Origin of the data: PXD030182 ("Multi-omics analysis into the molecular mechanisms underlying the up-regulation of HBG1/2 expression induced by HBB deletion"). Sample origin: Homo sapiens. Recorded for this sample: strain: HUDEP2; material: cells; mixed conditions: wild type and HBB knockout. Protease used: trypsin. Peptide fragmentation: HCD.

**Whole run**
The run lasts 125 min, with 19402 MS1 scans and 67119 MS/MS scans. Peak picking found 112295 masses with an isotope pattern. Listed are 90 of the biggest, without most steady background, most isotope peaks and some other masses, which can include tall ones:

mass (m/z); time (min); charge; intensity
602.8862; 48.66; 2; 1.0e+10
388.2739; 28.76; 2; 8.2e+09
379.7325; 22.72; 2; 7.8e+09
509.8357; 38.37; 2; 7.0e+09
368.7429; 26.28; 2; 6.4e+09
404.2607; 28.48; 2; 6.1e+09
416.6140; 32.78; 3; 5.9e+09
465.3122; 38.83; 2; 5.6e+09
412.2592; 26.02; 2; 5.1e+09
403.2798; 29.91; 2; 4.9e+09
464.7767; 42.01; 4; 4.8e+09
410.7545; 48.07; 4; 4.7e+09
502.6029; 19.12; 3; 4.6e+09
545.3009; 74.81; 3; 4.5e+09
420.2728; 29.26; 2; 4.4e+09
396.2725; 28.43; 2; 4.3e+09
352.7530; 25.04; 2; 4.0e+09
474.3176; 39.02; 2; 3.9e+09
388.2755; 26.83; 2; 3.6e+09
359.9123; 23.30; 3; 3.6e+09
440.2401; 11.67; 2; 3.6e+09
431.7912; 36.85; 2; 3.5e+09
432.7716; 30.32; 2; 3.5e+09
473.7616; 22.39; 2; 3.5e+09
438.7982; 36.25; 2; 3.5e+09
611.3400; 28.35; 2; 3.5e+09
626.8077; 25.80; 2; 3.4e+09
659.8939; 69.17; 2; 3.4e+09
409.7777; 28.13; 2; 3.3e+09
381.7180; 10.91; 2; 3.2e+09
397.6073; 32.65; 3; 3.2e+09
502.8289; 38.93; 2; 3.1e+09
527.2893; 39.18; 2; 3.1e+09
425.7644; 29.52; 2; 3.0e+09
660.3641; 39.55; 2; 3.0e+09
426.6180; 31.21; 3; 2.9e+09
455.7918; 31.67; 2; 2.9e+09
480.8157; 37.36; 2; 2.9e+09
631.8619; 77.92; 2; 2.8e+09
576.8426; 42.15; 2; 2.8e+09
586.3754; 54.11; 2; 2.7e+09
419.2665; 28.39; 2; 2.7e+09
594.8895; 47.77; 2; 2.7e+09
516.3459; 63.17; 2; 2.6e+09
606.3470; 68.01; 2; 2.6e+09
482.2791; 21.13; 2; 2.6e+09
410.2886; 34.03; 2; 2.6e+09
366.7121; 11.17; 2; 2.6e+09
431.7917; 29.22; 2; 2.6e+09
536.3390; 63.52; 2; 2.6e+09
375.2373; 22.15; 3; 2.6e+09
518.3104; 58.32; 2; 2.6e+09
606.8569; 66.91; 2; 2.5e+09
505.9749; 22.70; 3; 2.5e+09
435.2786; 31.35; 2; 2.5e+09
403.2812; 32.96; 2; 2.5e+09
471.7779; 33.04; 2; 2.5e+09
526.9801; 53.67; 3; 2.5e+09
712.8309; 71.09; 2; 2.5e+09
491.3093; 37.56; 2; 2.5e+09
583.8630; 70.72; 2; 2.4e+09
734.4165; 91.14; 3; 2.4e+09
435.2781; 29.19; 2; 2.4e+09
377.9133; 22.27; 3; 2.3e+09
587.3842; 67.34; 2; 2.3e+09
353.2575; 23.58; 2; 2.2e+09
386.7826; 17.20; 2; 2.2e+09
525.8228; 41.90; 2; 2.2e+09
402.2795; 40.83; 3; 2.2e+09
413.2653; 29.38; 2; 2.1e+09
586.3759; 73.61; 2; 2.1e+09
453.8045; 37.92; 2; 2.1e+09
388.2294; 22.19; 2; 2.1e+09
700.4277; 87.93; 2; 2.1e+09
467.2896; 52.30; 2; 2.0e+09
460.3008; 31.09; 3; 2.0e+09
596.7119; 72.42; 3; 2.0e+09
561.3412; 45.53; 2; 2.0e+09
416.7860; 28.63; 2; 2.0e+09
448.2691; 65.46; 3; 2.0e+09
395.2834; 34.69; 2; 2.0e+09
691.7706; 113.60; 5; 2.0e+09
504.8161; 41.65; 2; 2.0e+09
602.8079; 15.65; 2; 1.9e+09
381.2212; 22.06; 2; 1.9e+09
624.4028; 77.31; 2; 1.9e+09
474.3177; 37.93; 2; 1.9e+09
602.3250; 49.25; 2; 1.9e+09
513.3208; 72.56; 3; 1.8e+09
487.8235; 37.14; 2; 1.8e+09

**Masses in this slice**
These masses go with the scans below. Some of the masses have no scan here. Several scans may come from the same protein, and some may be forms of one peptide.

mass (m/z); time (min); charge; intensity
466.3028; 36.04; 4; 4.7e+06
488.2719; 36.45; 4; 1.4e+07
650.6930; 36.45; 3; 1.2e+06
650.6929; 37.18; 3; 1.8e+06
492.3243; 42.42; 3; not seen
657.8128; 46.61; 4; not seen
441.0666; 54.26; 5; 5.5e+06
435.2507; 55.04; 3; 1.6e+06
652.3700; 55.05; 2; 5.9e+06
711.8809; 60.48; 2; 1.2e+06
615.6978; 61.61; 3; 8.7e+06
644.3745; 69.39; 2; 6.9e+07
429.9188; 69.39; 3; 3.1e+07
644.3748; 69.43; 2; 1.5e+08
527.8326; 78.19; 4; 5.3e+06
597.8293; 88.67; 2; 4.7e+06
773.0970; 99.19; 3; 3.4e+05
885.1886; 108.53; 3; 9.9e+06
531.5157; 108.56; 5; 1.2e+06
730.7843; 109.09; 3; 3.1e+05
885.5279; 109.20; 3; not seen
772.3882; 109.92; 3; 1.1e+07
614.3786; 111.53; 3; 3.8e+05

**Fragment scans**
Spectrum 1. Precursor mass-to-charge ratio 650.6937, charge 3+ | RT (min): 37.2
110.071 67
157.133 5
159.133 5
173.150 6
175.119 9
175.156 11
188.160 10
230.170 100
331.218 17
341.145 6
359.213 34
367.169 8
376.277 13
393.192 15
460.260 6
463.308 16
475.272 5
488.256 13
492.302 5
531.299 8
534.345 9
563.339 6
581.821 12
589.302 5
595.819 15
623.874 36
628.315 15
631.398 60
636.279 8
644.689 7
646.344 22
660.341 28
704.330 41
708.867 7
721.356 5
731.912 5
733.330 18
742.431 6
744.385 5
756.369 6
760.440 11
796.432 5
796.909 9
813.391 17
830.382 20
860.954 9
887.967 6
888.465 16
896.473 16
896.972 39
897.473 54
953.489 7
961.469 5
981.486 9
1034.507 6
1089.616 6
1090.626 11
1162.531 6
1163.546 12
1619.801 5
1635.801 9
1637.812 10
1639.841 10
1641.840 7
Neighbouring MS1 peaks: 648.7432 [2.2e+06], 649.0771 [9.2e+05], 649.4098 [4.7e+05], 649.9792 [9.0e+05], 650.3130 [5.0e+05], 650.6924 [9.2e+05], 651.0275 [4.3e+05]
Peptide candidates:
1. (tmt)-EETDK(tmt)EEPASK(tmt) (confidence 99%)
What each peak is: 230.170 whole tag, 631.398 y4, 704.330 b4, 623.874 y7^2+, 359.213 b1, 660.341 b7^2+, 331.218 a1, 463.308 y2, 595.819 b6^2+, 376.277 y1, 488.256 b2, 760.440 y5, 534.345 y3, 531.299 b5^2+, 644.689 prec-18^3+, 708.867 b8^2+, 460.260 a2, 742.431 y5-18, 744.385 b9^2+, 796.432 y10^2+, 731.912 y9^2+, 589.302 b3

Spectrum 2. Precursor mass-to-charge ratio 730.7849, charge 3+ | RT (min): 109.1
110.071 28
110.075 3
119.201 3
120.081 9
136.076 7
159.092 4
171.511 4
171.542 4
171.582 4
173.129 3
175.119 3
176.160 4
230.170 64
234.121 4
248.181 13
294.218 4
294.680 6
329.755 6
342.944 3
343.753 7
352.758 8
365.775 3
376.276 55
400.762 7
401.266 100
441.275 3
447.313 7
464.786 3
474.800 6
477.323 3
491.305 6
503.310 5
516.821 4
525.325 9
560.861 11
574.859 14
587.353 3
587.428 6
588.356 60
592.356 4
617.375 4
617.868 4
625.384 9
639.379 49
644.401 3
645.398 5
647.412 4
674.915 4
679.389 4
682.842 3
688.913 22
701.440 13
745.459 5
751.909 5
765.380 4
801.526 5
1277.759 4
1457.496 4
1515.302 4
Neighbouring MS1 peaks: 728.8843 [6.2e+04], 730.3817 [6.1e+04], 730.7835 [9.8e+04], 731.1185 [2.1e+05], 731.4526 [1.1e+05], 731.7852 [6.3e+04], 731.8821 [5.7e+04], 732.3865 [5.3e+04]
Peptide candidates:
1. (tmt)-K(tmt)VN(deam)FTVEVLLPDK(tmt) (confidence 99%)
What each peak is: 401.266 b3^2+, 230.170 whole tag, 588.356 y3, 376.276 y1, 639.379 b7^2+, 688.913 b8^2+, 574.859 b6^2+, 701.440 y4, 120.081 immonium F, 525.325 b5^2+, 343.753 b2^2+, 294.680 y3^2+, 587.428 b1, 491.305 y2, 474.800 b4^2+, 801.526 b3, 745.459 b9^2+, 294.218 b1^2+, 1277.759 b7

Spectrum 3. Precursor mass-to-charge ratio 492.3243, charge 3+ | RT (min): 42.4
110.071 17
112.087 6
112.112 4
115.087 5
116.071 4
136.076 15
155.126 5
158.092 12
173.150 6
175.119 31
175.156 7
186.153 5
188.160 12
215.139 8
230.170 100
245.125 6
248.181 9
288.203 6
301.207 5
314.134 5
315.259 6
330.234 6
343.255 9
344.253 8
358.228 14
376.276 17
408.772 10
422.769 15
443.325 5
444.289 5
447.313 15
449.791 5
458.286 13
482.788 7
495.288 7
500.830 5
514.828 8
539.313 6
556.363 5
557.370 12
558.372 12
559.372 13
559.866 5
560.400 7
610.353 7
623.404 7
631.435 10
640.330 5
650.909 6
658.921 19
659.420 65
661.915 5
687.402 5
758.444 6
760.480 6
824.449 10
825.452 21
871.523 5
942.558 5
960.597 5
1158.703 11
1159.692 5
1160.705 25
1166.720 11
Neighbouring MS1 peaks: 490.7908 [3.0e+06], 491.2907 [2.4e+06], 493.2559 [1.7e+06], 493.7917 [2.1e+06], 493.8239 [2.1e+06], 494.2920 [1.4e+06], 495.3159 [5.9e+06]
Peptide candidates:
1. (tmt)-QK(tmt)EALAK(tmt) (confidence 99%)
What each peak is: 230.170 whole tag, 376.276 y1, 422.769 b3^2+, 447.313 y2, 358.228 b1, 458.286 b4^2+, 559.372 y6^2+, 631.435 y4, 514.828 b5^2+, 560.400 y3, 330.234 a1, 760.480 y5

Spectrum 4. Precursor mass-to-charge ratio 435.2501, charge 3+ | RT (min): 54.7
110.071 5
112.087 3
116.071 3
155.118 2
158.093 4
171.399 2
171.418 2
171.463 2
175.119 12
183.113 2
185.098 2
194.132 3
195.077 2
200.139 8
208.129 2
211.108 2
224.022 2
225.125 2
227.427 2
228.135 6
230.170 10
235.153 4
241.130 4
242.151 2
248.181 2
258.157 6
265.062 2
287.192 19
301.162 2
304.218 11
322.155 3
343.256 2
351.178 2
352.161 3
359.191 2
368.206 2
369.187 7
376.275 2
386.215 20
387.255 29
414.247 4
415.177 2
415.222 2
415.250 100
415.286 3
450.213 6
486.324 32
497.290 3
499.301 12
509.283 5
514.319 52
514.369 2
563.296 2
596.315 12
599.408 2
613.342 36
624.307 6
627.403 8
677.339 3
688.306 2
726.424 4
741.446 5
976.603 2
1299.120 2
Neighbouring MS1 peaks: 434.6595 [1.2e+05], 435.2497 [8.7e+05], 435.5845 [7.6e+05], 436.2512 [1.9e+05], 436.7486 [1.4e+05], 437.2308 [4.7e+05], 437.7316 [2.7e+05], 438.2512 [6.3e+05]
Peptide candidates:
1. (tmt)-GQVLNIQM(ox)R (confidence 99%)
What each peak is: 415.250 b2, 514.319 b3, 613.342 y5-64, 486.324 a3, 387.255 a2, 386.215 y3-64, 287.192 b1, 175.119 y1, 499.301 y4-64, 230.170 whole tag, 200.139 internal-QV-28, 627.403 b4, 258.157 y2-64, 450.213 y3, 228.135 internal-QV, 509.283 y8^2+, 741.446 b5, 158.093 y1-17, 726.424 y6-64, 112.087 immonium R-17, 322.155 y2, 677.339 y5, 497.290 b3-17, 599.408 a4, 563.296 y4, 242.151 internal-IQ

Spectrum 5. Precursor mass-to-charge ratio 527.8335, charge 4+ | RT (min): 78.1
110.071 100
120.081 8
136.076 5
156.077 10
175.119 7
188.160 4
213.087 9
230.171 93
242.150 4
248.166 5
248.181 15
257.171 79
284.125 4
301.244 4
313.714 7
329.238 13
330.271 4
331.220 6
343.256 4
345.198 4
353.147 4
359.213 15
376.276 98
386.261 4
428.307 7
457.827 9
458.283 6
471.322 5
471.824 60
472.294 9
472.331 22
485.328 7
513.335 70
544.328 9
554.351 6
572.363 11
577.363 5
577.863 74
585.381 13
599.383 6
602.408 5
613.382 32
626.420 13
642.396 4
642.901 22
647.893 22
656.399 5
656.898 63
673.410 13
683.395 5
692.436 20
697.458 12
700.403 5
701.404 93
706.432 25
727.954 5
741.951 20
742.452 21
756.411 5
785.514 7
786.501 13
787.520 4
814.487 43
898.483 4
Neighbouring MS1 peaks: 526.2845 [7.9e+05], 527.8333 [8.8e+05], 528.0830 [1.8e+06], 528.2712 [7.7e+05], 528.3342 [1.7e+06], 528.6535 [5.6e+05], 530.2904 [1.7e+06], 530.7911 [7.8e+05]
Peptide candidates:
1. (tmt)-ELLK(tmt)PN(deam)ASVALHK(tmt) (confidence 95%)
What each peak is: 110.071 immonium H, 376.276 y1, 230.171 whole tag, 257.171 y2^2+, 577.863 b6^2+, 513.335 y2, 656.898 b8^2+, 471.824 b4^2+, 613.382 b7^2+, 706.432 b9^2+, 647.893 b8-18^2+, 742.452 b10^2+ isotope, 741.951 b10^2+, 359.213 b1, 585.381 b3, 626.420 y3, 697.458 y4, 213.087 internal-PN(deam), 472.294 b2, 313.714 y3^2+, 331.220 a1, 284.125 internal-PN(deam)A

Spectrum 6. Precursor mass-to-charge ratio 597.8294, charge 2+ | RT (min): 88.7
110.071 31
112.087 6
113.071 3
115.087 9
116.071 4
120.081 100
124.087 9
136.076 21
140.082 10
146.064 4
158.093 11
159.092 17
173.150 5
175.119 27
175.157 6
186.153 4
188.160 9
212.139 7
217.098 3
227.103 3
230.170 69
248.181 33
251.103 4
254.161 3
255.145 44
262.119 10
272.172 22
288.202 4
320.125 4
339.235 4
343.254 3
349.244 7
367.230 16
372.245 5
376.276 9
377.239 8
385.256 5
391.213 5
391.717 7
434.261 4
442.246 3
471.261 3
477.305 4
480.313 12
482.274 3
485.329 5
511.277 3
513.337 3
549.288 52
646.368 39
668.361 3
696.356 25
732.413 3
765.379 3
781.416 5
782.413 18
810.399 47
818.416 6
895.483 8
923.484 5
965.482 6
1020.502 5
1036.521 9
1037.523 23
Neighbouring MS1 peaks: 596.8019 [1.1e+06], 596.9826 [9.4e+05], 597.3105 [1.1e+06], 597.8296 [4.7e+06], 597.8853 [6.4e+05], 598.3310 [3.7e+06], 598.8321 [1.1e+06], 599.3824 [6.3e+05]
Peptide candidates:
1. (tmt)-FGDFNLPR (confidence 99%)
What each peak is: 120.081 immonium F, 230.170 whole tag, 549.288 b3, 810.399 b5, 255.145 y2-17, 646.368 y5, 175.119 y1, 696.356 b4, 272.172 y2, 158.093 y1-17, 262.119 internal-FN, 377.239 b1, 895.483 a6, 349.244 a1, 112.087 immonium R-17, 818.416 y7, 385.256 y3, 923.484 b6, 434.261 b2, 320.125 internal-GDF, 668.361 a4, 482.274 y4-17, 254.161 y2-18

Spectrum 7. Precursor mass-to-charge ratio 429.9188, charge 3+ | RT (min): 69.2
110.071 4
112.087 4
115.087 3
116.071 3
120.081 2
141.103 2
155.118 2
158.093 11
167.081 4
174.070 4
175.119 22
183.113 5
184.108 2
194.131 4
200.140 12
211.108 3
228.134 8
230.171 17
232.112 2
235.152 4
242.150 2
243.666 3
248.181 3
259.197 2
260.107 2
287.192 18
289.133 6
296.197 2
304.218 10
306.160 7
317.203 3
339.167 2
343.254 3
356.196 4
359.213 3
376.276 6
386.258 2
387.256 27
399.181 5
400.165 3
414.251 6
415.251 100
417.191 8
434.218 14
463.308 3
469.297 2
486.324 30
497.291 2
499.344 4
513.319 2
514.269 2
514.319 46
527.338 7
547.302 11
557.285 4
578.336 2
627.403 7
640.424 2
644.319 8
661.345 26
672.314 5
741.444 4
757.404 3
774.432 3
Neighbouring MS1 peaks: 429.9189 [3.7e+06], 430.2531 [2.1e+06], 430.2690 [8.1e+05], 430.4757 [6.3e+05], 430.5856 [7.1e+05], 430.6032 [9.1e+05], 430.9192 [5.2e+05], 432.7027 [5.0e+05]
Against scan 4, this peptide measures about 15.99 Da lighter. Recurring here: that scan's b1, b2, b3, b4, b5 and y1. Moved by the same mass: that scan's y2 to 306.160, y3 to 434.218, y4 to 547.302, y5 to 661.345.
Peptide candidates:
1. (tmt)-GQVLNIQMR (confidence 99%)
What each peak is: 415.251 b2, 514.319 b3, 486.324 a3, 387.256 a2, 661.345 y5, 175.119 y1, 287.192 b1, 230.171 whole tag, 434.218 y3, 200.140 internal-QV-28, 158.093 y1-17, 547.302 y4, 417.191 y3-17, 644.319 y5-17, 228.134 internal-QV, 306.160 y2, 627.403 b4, 289.133 y2-17, 741.444 b5, 112.087 immonium R-17, 356.196 internal-NIQ, 774.432 y6, 757.404 y6-17, 242.150 internal-IQ, 260.107 internal-QM, 259.197 a1, 232.112 internal-QM-28, 497.291 b3-17

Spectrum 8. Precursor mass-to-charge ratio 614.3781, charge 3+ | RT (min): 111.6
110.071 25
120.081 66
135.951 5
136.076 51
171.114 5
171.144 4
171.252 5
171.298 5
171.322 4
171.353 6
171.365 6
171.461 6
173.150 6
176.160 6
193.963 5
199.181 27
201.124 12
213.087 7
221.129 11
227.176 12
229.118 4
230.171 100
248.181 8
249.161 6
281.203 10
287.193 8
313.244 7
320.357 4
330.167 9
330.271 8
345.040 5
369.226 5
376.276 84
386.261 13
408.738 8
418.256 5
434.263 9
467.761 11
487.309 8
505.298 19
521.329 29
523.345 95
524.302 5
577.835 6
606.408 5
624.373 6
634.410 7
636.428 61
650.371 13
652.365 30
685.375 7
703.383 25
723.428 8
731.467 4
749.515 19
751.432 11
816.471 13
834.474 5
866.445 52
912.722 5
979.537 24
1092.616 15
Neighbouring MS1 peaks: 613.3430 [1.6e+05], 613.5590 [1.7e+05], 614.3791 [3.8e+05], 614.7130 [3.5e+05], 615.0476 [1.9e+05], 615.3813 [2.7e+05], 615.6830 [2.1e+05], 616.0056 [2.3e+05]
Peptide candidates:
1. YK(tmt)ETDLLILFK(tmt) (confidence 99%)
What each peak is: 230.171 whole tag, 523.345 y2, 376.276 y1, 120.081 immonium F, 636.428 y3, 866.445 b5, 136.076 immonium Y, 521.329 b2, 199.181 internal-LL-28, 703.383 internal-K(tmt)ETD, 979.537 b6, 749.515 y4, 1092.616 b7, 650.371 b3, 201.124 internal-DL-28, 227.176 internal-LL, 330.167 internal-TDL, 487.309 internal-K(tmt)E, 229.118 internal-DL

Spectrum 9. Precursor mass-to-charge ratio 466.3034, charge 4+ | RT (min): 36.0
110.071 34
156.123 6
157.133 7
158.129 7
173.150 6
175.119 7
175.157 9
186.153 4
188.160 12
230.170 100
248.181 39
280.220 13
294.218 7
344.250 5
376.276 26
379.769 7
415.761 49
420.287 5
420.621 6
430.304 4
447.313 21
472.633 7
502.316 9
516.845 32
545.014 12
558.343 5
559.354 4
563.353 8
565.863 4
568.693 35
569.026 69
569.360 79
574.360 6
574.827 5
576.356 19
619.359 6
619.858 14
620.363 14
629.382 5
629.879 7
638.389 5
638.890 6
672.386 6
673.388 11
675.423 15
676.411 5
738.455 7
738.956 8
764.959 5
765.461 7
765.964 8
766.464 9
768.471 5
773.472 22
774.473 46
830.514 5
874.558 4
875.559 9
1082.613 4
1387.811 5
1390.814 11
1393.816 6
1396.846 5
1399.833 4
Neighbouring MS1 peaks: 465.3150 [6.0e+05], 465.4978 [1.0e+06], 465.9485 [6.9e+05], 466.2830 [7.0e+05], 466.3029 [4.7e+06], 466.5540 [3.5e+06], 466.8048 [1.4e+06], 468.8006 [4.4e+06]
Peptide candidates:
1. (tmt)-K(tmt)QN(deam)K(tmt)VEAK(tmt) (confidence 99%)
What each peak is: 230.170 whole tag, 415.761 b3^2+, 516.845 y5^2+, 376.276 y1, 447.313 y2, 576.356 y3, 675.423 y4, 294.218 b1^2+, 629.879 y7-17^2+, 472.633 b6^3+, 638.890 y7^2+ isotope, 574.360 y6^2+, 638.389 y7^2+, 830.514 b3, 558.343 y3-18, 629.382 y7-18^2+

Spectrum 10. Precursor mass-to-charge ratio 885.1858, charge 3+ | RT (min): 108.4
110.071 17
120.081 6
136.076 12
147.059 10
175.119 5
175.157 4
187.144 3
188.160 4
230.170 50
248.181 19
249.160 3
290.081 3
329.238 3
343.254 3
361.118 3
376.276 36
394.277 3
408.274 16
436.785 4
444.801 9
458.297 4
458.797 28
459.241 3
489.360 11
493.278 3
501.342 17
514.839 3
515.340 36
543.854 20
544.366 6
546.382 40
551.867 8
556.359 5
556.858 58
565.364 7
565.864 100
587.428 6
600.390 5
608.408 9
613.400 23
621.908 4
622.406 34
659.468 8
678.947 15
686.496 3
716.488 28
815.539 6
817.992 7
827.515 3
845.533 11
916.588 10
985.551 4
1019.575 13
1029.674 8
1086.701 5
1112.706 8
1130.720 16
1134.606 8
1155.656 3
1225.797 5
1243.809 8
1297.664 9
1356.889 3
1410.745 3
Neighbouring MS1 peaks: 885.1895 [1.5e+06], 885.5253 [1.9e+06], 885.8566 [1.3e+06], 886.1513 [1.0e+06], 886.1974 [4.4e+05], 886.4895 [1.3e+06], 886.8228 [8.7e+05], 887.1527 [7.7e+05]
Peptide candidates:
1. [+229.1629]-K[+229.1629]VETITIIYDC[+71.0371]EGLGLK[+229.1629] (confidence 90%)
What each peak is: 565.864 b6^2+, 556.858 b6-18^2+, 230.170 whole tag, 546.382 y3, 376.276 y1, 515.340 b5^2+, 622.406 b7^2+, 458.797 b4^2+, 716.488 y5, 613.400 b7-18^2+, 1130.720 b6, 408.274 b3^2+, 678.947 b8^2+, 1019.575 y7, 136.076 immonium Y, 489.360 y2, 845.533 y6, 916.588 b4, 1297.664 y9, 1029.674 b5, 659.468 y4, 1134.606 y8, 1243.809 b7, 1112.706 b6-18, 817.992 b10^2+, 587.428 b1, 815.539 b3, 1225.797 b7-18, 1410.745 y10, 1356.889 b8, 827.515 y6-18, 686.496 b2, 290.081 internal-DC[+71.0371], 361.118 internal-C[+71.0371]EG

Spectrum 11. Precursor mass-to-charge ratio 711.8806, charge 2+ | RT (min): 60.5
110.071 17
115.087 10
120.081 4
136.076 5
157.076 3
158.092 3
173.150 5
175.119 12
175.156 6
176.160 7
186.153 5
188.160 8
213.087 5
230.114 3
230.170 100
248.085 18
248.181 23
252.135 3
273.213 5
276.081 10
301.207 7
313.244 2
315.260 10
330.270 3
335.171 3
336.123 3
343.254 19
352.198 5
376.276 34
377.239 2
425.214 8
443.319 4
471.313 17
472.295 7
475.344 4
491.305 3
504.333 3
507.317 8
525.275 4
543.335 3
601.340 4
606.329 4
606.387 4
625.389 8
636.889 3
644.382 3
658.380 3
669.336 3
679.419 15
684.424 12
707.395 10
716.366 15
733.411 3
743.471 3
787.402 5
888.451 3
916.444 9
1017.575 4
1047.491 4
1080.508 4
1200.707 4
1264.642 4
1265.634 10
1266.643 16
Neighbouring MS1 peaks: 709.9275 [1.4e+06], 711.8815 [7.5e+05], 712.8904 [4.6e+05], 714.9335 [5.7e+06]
Peptide candidates:
1. (tmt)-LEEDAEMK(tmt) (confidence 99%)
What each peak is: 230.170 whole tag, 376.276 y1, 343.254 b1, 716.366 b4, 315.260 a1, 707.395 y4, 916.444 b6, 507.317 y2, 472.295 b2, 787.402 b5, 1080.508 y7, 601.340 b3, 1047.491 b7, 888.451 a6

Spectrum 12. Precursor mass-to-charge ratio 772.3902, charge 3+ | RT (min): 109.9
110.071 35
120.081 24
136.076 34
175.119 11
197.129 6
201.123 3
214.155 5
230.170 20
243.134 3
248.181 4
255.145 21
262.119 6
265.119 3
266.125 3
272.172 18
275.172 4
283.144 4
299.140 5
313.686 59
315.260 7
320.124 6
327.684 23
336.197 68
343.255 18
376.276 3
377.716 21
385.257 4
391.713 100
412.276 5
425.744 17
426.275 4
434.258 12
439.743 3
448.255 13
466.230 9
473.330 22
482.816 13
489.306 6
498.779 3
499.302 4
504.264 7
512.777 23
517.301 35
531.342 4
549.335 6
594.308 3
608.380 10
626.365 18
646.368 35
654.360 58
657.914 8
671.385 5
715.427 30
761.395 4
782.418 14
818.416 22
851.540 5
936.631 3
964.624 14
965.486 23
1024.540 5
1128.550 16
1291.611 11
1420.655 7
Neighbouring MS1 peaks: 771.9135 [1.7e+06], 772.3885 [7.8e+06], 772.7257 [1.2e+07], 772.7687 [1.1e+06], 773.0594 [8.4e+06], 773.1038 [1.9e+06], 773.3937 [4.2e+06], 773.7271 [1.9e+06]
Compared with scan 6, this peptide measures about 1120.50 Da heavier. The peaks in common include scan 6's y1, y2, y3, y5 and y7.
Peptide candidates:
1. [+229.1629]-IC[+71.0371]HQIEYYFGDFNLPR (confidence 90%)
What each peak is: 391.713 b4^2+, 654.360 b3, 646.368 y5, 110.071 immonium H, 517.301 b2, 136.076 immonium Y, 120.081 immonium F, 512.777 b6^2+, 965.486 y8, 327.684 b3^2+, 818.416 y7, 255.145 y2-17, 230.170 whole tag, 626.365 a3, 343.255 b1, 272.172 y2, 1128.550 y9, 782.418 b4, 448.255 b5^2+, 1291.611 y10, 175.119 y1, 1420.655 y11, 315.260 a1, 504.264 b6-17^2+, 262.119 internal-FN, 320.124 internal-FGD, 489.306 a2, 1024.540 b6, 499.302 y4, 761.395 y6, 385.257 y3, 266.125 internal-HQ, 439.743 b5-17^2+, 243.134 internal-IE, 594.308 b7^2+

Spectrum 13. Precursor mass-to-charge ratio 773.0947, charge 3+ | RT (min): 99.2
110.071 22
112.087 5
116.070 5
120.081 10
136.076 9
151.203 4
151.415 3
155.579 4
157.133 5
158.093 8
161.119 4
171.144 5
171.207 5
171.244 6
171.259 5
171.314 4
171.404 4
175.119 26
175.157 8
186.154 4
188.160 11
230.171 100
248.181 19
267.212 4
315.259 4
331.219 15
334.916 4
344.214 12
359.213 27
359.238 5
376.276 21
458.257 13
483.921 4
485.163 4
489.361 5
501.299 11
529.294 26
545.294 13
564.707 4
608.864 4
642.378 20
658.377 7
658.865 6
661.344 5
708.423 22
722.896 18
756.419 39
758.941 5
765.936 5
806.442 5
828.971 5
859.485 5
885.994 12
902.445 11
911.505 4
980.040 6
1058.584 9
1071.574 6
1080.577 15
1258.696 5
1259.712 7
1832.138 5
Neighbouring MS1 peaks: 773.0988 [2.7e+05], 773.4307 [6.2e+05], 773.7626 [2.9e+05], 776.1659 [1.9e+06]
Peptide candidates:
1. (tmt)-EWLEDK(tmt)GQVLNIQMR (confidence 99%)
What each peak is: 230.171 whole tag, 359.213 b1, 529.294 y4-18, 175.119 y1, 708.423 y10^2+, 722.896 b8^2+, 331.219 a1, 545.294 b2, 885.994 b11^2+, 902.445 b5, 1058.584 y9, 158.093 y1-17, 1259.712 b6, 658.377 b3, 658.865 b7^2+, 980.040 y14^2+, 828.971 b10^2+, 765.936 y11^2+, 661.344 y5, 112.087 immonium R-17

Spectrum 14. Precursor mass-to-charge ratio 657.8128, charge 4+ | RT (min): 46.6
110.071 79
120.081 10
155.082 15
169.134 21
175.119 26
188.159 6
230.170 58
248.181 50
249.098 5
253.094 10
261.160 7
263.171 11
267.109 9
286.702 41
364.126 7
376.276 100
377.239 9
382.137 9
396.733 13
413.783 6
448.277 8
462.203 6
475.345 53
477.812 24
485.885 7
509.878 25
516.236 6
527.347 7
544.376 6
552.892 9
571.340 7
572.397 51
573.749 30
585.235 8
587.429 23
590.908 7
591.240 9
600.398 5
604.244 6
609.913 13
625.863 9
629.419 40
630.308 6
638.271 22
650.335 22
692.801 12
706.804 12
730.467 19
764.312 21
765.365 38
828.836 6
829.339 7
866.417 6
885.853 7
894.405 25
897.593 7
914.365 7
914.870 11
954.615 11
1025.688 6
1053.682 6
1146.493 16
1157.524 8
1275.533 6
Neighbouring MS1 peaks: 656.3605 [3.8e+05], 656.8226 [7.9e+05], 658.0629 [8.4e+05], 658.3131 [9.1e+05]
Peptide candidates:
1. (tmt)-FASDDEHDEHDENGATGPVK(tmt) (confidence 99%)
What each peak is: 376.276 y1, 110.071 immonium H, 230.170 whole tag, 475.345 y2, 572.397 y3, 286.702 y3^2+, 629.419 y4, 765.365 b5, 573.749 b8^2+, 509.878 b11^3+, 894.405 b6, 650.335 b4, 638.271 b9^2+, 764.312 b11^2+, 730.467 y5, 1146.493 b8, 155.082 internal-GP, 609.913 b14^3+, 706.804 b10^2+, 914.870 b14^2+ isotope, 253.094 internal-HD, 120.081 immonium F, 591.240 b13^3+ isotope, 382.137 internal-DEH, 552.892 b12^3+, 377.239 b1, 267.109 internal-EH, 448.277 b2, 590.908 b13^3+, 364.126 internal-DEH-18, 829.339 b12^2+ isotope, 885.853 b13^2+, 914.365 b14^2+, 1275.533 b9, 828.836 b12^2+, 516.236 b7^2+, 249.098 internal-EH-18

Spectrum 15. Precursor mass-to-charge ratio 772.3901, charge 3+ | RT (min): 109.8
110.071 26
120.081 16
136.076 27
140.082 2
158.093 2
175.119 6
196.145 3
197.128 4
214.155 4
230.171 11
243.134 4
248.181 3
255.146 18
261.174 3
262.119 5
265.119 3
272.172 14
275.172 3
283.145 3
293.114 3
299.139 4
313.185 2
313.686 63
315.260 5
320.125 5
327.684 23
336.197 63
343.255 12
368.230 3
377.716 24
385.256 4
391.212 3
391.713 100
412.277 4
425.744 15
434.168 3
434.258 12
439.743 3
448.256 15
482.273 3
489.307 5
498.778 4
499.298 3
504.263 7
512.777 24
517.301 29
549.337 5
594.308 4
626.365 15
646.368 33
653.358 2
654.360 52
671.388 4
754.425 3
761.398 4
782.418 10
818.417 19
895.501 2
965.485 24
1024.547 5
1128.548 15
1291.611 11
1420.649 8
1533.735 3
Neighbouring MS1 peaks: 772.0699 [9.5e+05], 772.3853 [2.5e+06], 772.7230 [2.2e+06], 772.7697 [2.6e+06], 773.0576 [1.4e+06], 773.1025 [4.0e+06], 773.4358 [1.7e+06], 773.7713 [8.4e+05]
The same precursor as scan 12 and at about the same time. The peaks in common include that scan's y4, y5, y6, y7, y8, y9, y10 and y11.
Peptide candidates:
1. [+229.1629]-IC[+71.0371]HQIEYYFGDFNLPR (confidence 90%)
What each peak is: 391.713 b4^2+, 654.360 b3, 646.368 y5, 517.301 b2, 136.076 immonium Y, 110.071 immonium H, 965.485 y8, 512.777 b6^2+, 327.684 b3^2+, 818.417 y7, 255.146 y2-17, 120.081 immonium F, 448.256 b5^2+, 1128.548 y9, 626.365 a3, 272.172 y2, 343.255 b1, 1291.611 y10, 230.171 whole tag, 782.418 b4, 1420.649 y11, 504.263 b6-17^2+, 175.119 y1, 489.307 a2, 320.125 internal-FGD, 1024.547 b6, 262.119 internal-FN, 315.260 a1, 243.134 internal-IE, 761.398 y6, 385.256 y3, 594.308 b7^2+, 482.273 y4-17, 754.425 a4, 293.114 internal-EY, 439.743 b5-17^2+, 1533.735 y12, 368.230 y3-17, 265.119 internal-EY-28, 499.298 y4, 434.168 internal-GDFN, 158.093 y1-17, 895.501 b5

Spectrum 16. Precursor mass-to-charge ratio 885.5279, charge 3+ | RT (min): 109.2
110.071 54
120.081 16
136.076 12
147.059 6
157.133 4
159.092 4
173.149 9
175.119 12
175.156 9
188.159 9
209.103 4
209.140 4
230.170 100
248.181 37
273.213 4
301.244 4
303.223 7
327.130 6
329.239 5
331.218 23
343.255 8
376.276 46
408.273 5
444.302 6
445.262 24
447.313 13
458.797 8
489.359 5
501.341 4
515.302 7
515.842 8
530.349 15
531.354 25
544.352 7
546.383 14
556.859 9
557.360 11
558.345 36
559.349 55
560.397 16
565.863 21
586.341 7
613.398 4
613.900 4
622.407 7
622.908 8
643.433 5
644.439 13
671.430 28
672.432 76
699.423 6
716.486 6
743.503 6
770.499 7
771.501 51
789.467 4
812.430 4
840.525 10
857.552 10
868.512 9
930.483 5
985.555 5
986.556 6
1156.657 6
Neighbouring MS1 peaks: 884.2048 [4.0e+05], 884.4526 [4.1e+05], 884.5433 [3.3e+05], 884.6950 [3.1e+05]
Peptide candidates:
1. [+229.1629]-K[+229.1629]VETITIIYDC[+71.0371]EGLGLK[+229.1629] isolated at M+1 (confidence 65%)
What each peak is: 230.170 whole tag, 376.276 y1, 565.863 b6^2+, 546.383 y3, 136.076 immonium Y, 557.360 b6-18^2+ isotope, 556.859 b6-18^2+, 458.797 b4^2+, 622.908 b7^2+ isotope, 622.407 b7^2+, 716.486 y5, 408.273 b3^2+, 489.359 y2, 613.900 b7-18^2+ isotope, 613.398 b7-18^2+

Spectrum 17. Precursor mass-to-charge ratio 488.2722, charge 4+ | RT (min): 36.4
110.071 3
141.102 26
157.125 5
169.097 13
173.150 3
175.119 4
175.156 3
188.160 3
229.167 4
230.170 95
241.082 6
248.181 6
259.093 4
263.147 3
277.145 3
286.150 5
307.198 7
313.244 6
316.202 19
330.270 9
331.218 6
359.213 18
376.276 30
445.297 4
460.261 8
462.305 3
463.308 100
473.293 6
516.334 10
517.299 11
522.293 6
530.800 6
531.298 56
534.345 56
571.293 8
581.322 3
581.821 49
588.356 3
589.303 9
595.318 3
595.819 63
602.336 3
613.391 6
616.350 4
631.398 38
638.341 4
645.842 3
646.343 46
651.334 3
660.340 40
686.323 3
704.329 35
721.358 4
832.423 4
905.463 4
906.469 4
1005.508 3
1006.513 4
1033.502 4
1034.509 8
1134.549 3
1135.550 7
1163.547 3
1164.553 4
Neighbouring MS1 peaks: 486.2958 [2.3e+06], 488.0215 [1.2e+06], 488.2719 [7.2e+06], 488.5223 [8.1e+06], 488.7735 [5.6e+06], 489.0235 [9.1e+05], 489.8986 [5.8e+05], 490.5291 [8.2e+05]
The same neutral mass as scan 1, at another charge. The peaks in common include scan 1's b4, b5^2+, b6^2+, b7^2+, y1, y2, y3 and y4.
Peptide candidates:
1. (tmt)-EETDK(tmt)EEPASK(tmt) (confidence 99%)
What each peak is: 463.308 y2, 230.170 whole tag, 595.819 b6^2+, 531.298 b5^2+, 534.345 y3, 660.340 b7^2+, 631.398 y4, 704.329 b4, 376.276 y1, 141.102 internal-PA-28, 316.202 y4^2+, 359.213 b1, 169.097 internal-PA, 516.334 y3-18, 589.303 b3, 571.293 b3-18, 460.261 a2, 307.198 y4-18^2+, 473.293 internal-DK(tmt), 241.082 internal-EE-18, 522.293 b5-18^2+, 613.391 y4-18, 331.218 a1, 445.297 y2-18, 259.093 internal-EE, 616.350 internal-K(tmt)EE, 651.334 b7-18^2+, 686.323 b4-18, 602.336 internal-DK(tmt)E

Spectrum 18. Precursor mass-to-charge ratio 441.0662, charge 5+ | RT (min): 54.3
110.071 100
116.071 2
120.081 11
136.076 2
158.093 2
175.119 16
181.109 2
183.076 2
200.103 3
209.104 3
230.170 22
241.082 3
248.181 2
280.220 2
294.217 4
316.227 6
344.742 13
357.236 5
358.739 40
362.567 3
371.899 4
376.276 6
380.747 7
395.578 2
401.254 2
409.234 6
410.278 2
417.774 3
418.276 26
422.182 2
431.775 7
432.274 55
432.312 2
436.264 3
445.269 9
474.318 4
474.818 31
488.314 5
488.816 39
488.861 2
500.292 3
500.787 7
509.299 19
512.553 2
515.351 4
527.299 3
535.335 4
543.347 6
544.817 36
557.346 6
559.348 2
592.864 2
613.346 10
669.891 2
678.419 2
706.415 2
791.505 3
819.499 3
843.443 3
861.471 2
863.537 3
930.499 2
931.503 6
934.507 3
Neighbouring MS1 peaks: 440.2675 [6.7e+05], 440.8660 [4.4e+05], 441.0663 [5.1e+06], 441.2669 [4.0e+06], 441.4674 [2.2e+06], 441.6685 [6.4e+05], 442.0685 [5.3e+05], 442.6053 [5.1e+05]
Peptide candidates:
1. (tmt)-K(tmt)EFLHAQEEVK(tmt)R (confidence 99%)
What each peak is: 110.071 immonium H, 432.274 b3^2+, 358.739 b2^2+, 488.816 b4^2+, 544.817 y7^2+, 230.170 whole tag, 509.299 y6^2+, 175.119 y1, 120.081 immonium F, 613.346 y8^2+, 445.269 y5^2+, 500.787 y6-17^2+, 380.747 y4^2+, 409.234 y8^3+, 557.346 b5^2+, 316.227 y3^2+, 371.899 b5^3+, 294.217 b1^2+, 515.351 y2-17, 500.292 y6-18^2+, 200.103 internal-AQ, 209.104 internal-HA, 863.537 b3, 436.264 y5-18^2+, 158.093 y1-17, 669.891 y9^2+, 592.864 b6^2+, 181.109 internal-HA-28, 395.578 b6^3+

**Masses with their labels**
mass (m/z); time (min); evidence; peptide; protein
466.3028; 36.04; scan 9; (tmt)-K(tmt)QN(deam)K(tmt)VEAK(tmt); SSB
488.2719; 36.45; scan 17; (tmt)-EETDK(tmt)EEPASK(tmt); SSB
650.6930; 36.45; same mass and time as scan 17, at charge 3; (tmt)-EETDK(tmt)EEPASK(tmt); SSB
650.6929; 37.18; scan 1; (tmt)-EETDK(tmt)EEPASK(tmt); SSB
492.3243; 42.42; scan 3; (tmt)-QK(tmt)EALAK(tmt); SEC14L2 (or a close relative)
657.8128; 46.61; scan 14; (tmt)-FASDDEHDEHDENGATGPVK(tmt); SSB
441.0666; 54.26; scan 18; (tmt)-K(tmt)EFLHAQEEVK(tmt)R; PSMC4
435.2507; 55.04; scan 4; (tmt)-GQVLNIQM(ox)R; SSB
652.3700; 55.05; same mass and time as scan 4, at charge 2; (tmt)-GQVLNIQM(ox)R; SSB
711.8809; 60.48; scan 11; (tmt)-LEEDAEMK(tmt); SSB
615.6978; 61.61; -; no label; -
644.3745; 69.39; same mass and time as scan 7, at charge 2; (tmt)-GQVLNIQMR; SSB
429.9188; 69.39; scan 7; (tmt)-GQVLNIQMR; SSB
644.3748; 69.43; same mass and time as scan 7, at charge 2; (tmt)-GQVLNIQMR; SSB
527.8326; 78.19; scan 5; (tmt)-ELLK(tmt)PN(deam)ASVALHK(tmt); PSMC4
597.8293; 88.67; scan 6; (tmt)-FGDFNLPR; SSB
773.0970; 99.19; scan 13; (tmt)-EWLEDK(tmt)GQVLNIQMR; SSB
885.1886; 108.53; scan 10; [+229.1629]-K[+229.1629]VETITIIYDC[+71.0371]EGLGLK[+229.1629]; SEC14L2
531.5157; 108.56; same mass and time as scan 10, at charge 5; [+229.1629]-K[+229.1629]VETITIIYDC[+71.0371]EGLGLK[+229.1629]; SEC14L2
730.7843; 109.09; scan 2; (tmt)-K(tmt)VN(deam)FTVEVLLPDK(tmt); SEC14L2
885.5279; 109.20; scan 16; [+229.1629]-K[+229.1629]VETITIIYDC[+71.0371]EGLGLK[+229.1629] isolated at M+1 (uncertain); SEC14L2, if the peptide is right
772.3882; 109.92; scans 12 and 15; [+229.1629]-IC[+71.0371]HQIEYYFGDFNLPR; SSB
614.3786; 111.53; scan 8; YK(tmt)ETDLLILFK(tmt); SSB

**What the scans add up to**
- Scans 1, 4, 6, 7, 8, 9, 11, 12, 13, 14, 15 and 17: 9 peptides of Lupus La protein (SSB, P05455). These scans cover residues 17-32, 129-143, 175-185, 197-204, 217-224, 364-383 and 387-397 of its 408 residues.
- Scans 2, 3 and 10: 3 peptides of SEC14-like protein 2 (SEC14L2, O76054). These scans cover residues 12-18, 145-161 and 376-388 of its 403 residues. 1 of the peptides could also come from a close relative. Scan 16 may belong here too.
- Scans 5 and 18: 2 peptides of 26S proteasome regulatory subunit 6B (PSMC4, P43686). These scans cover residues 70-81 and 122-134 of its 418 residues.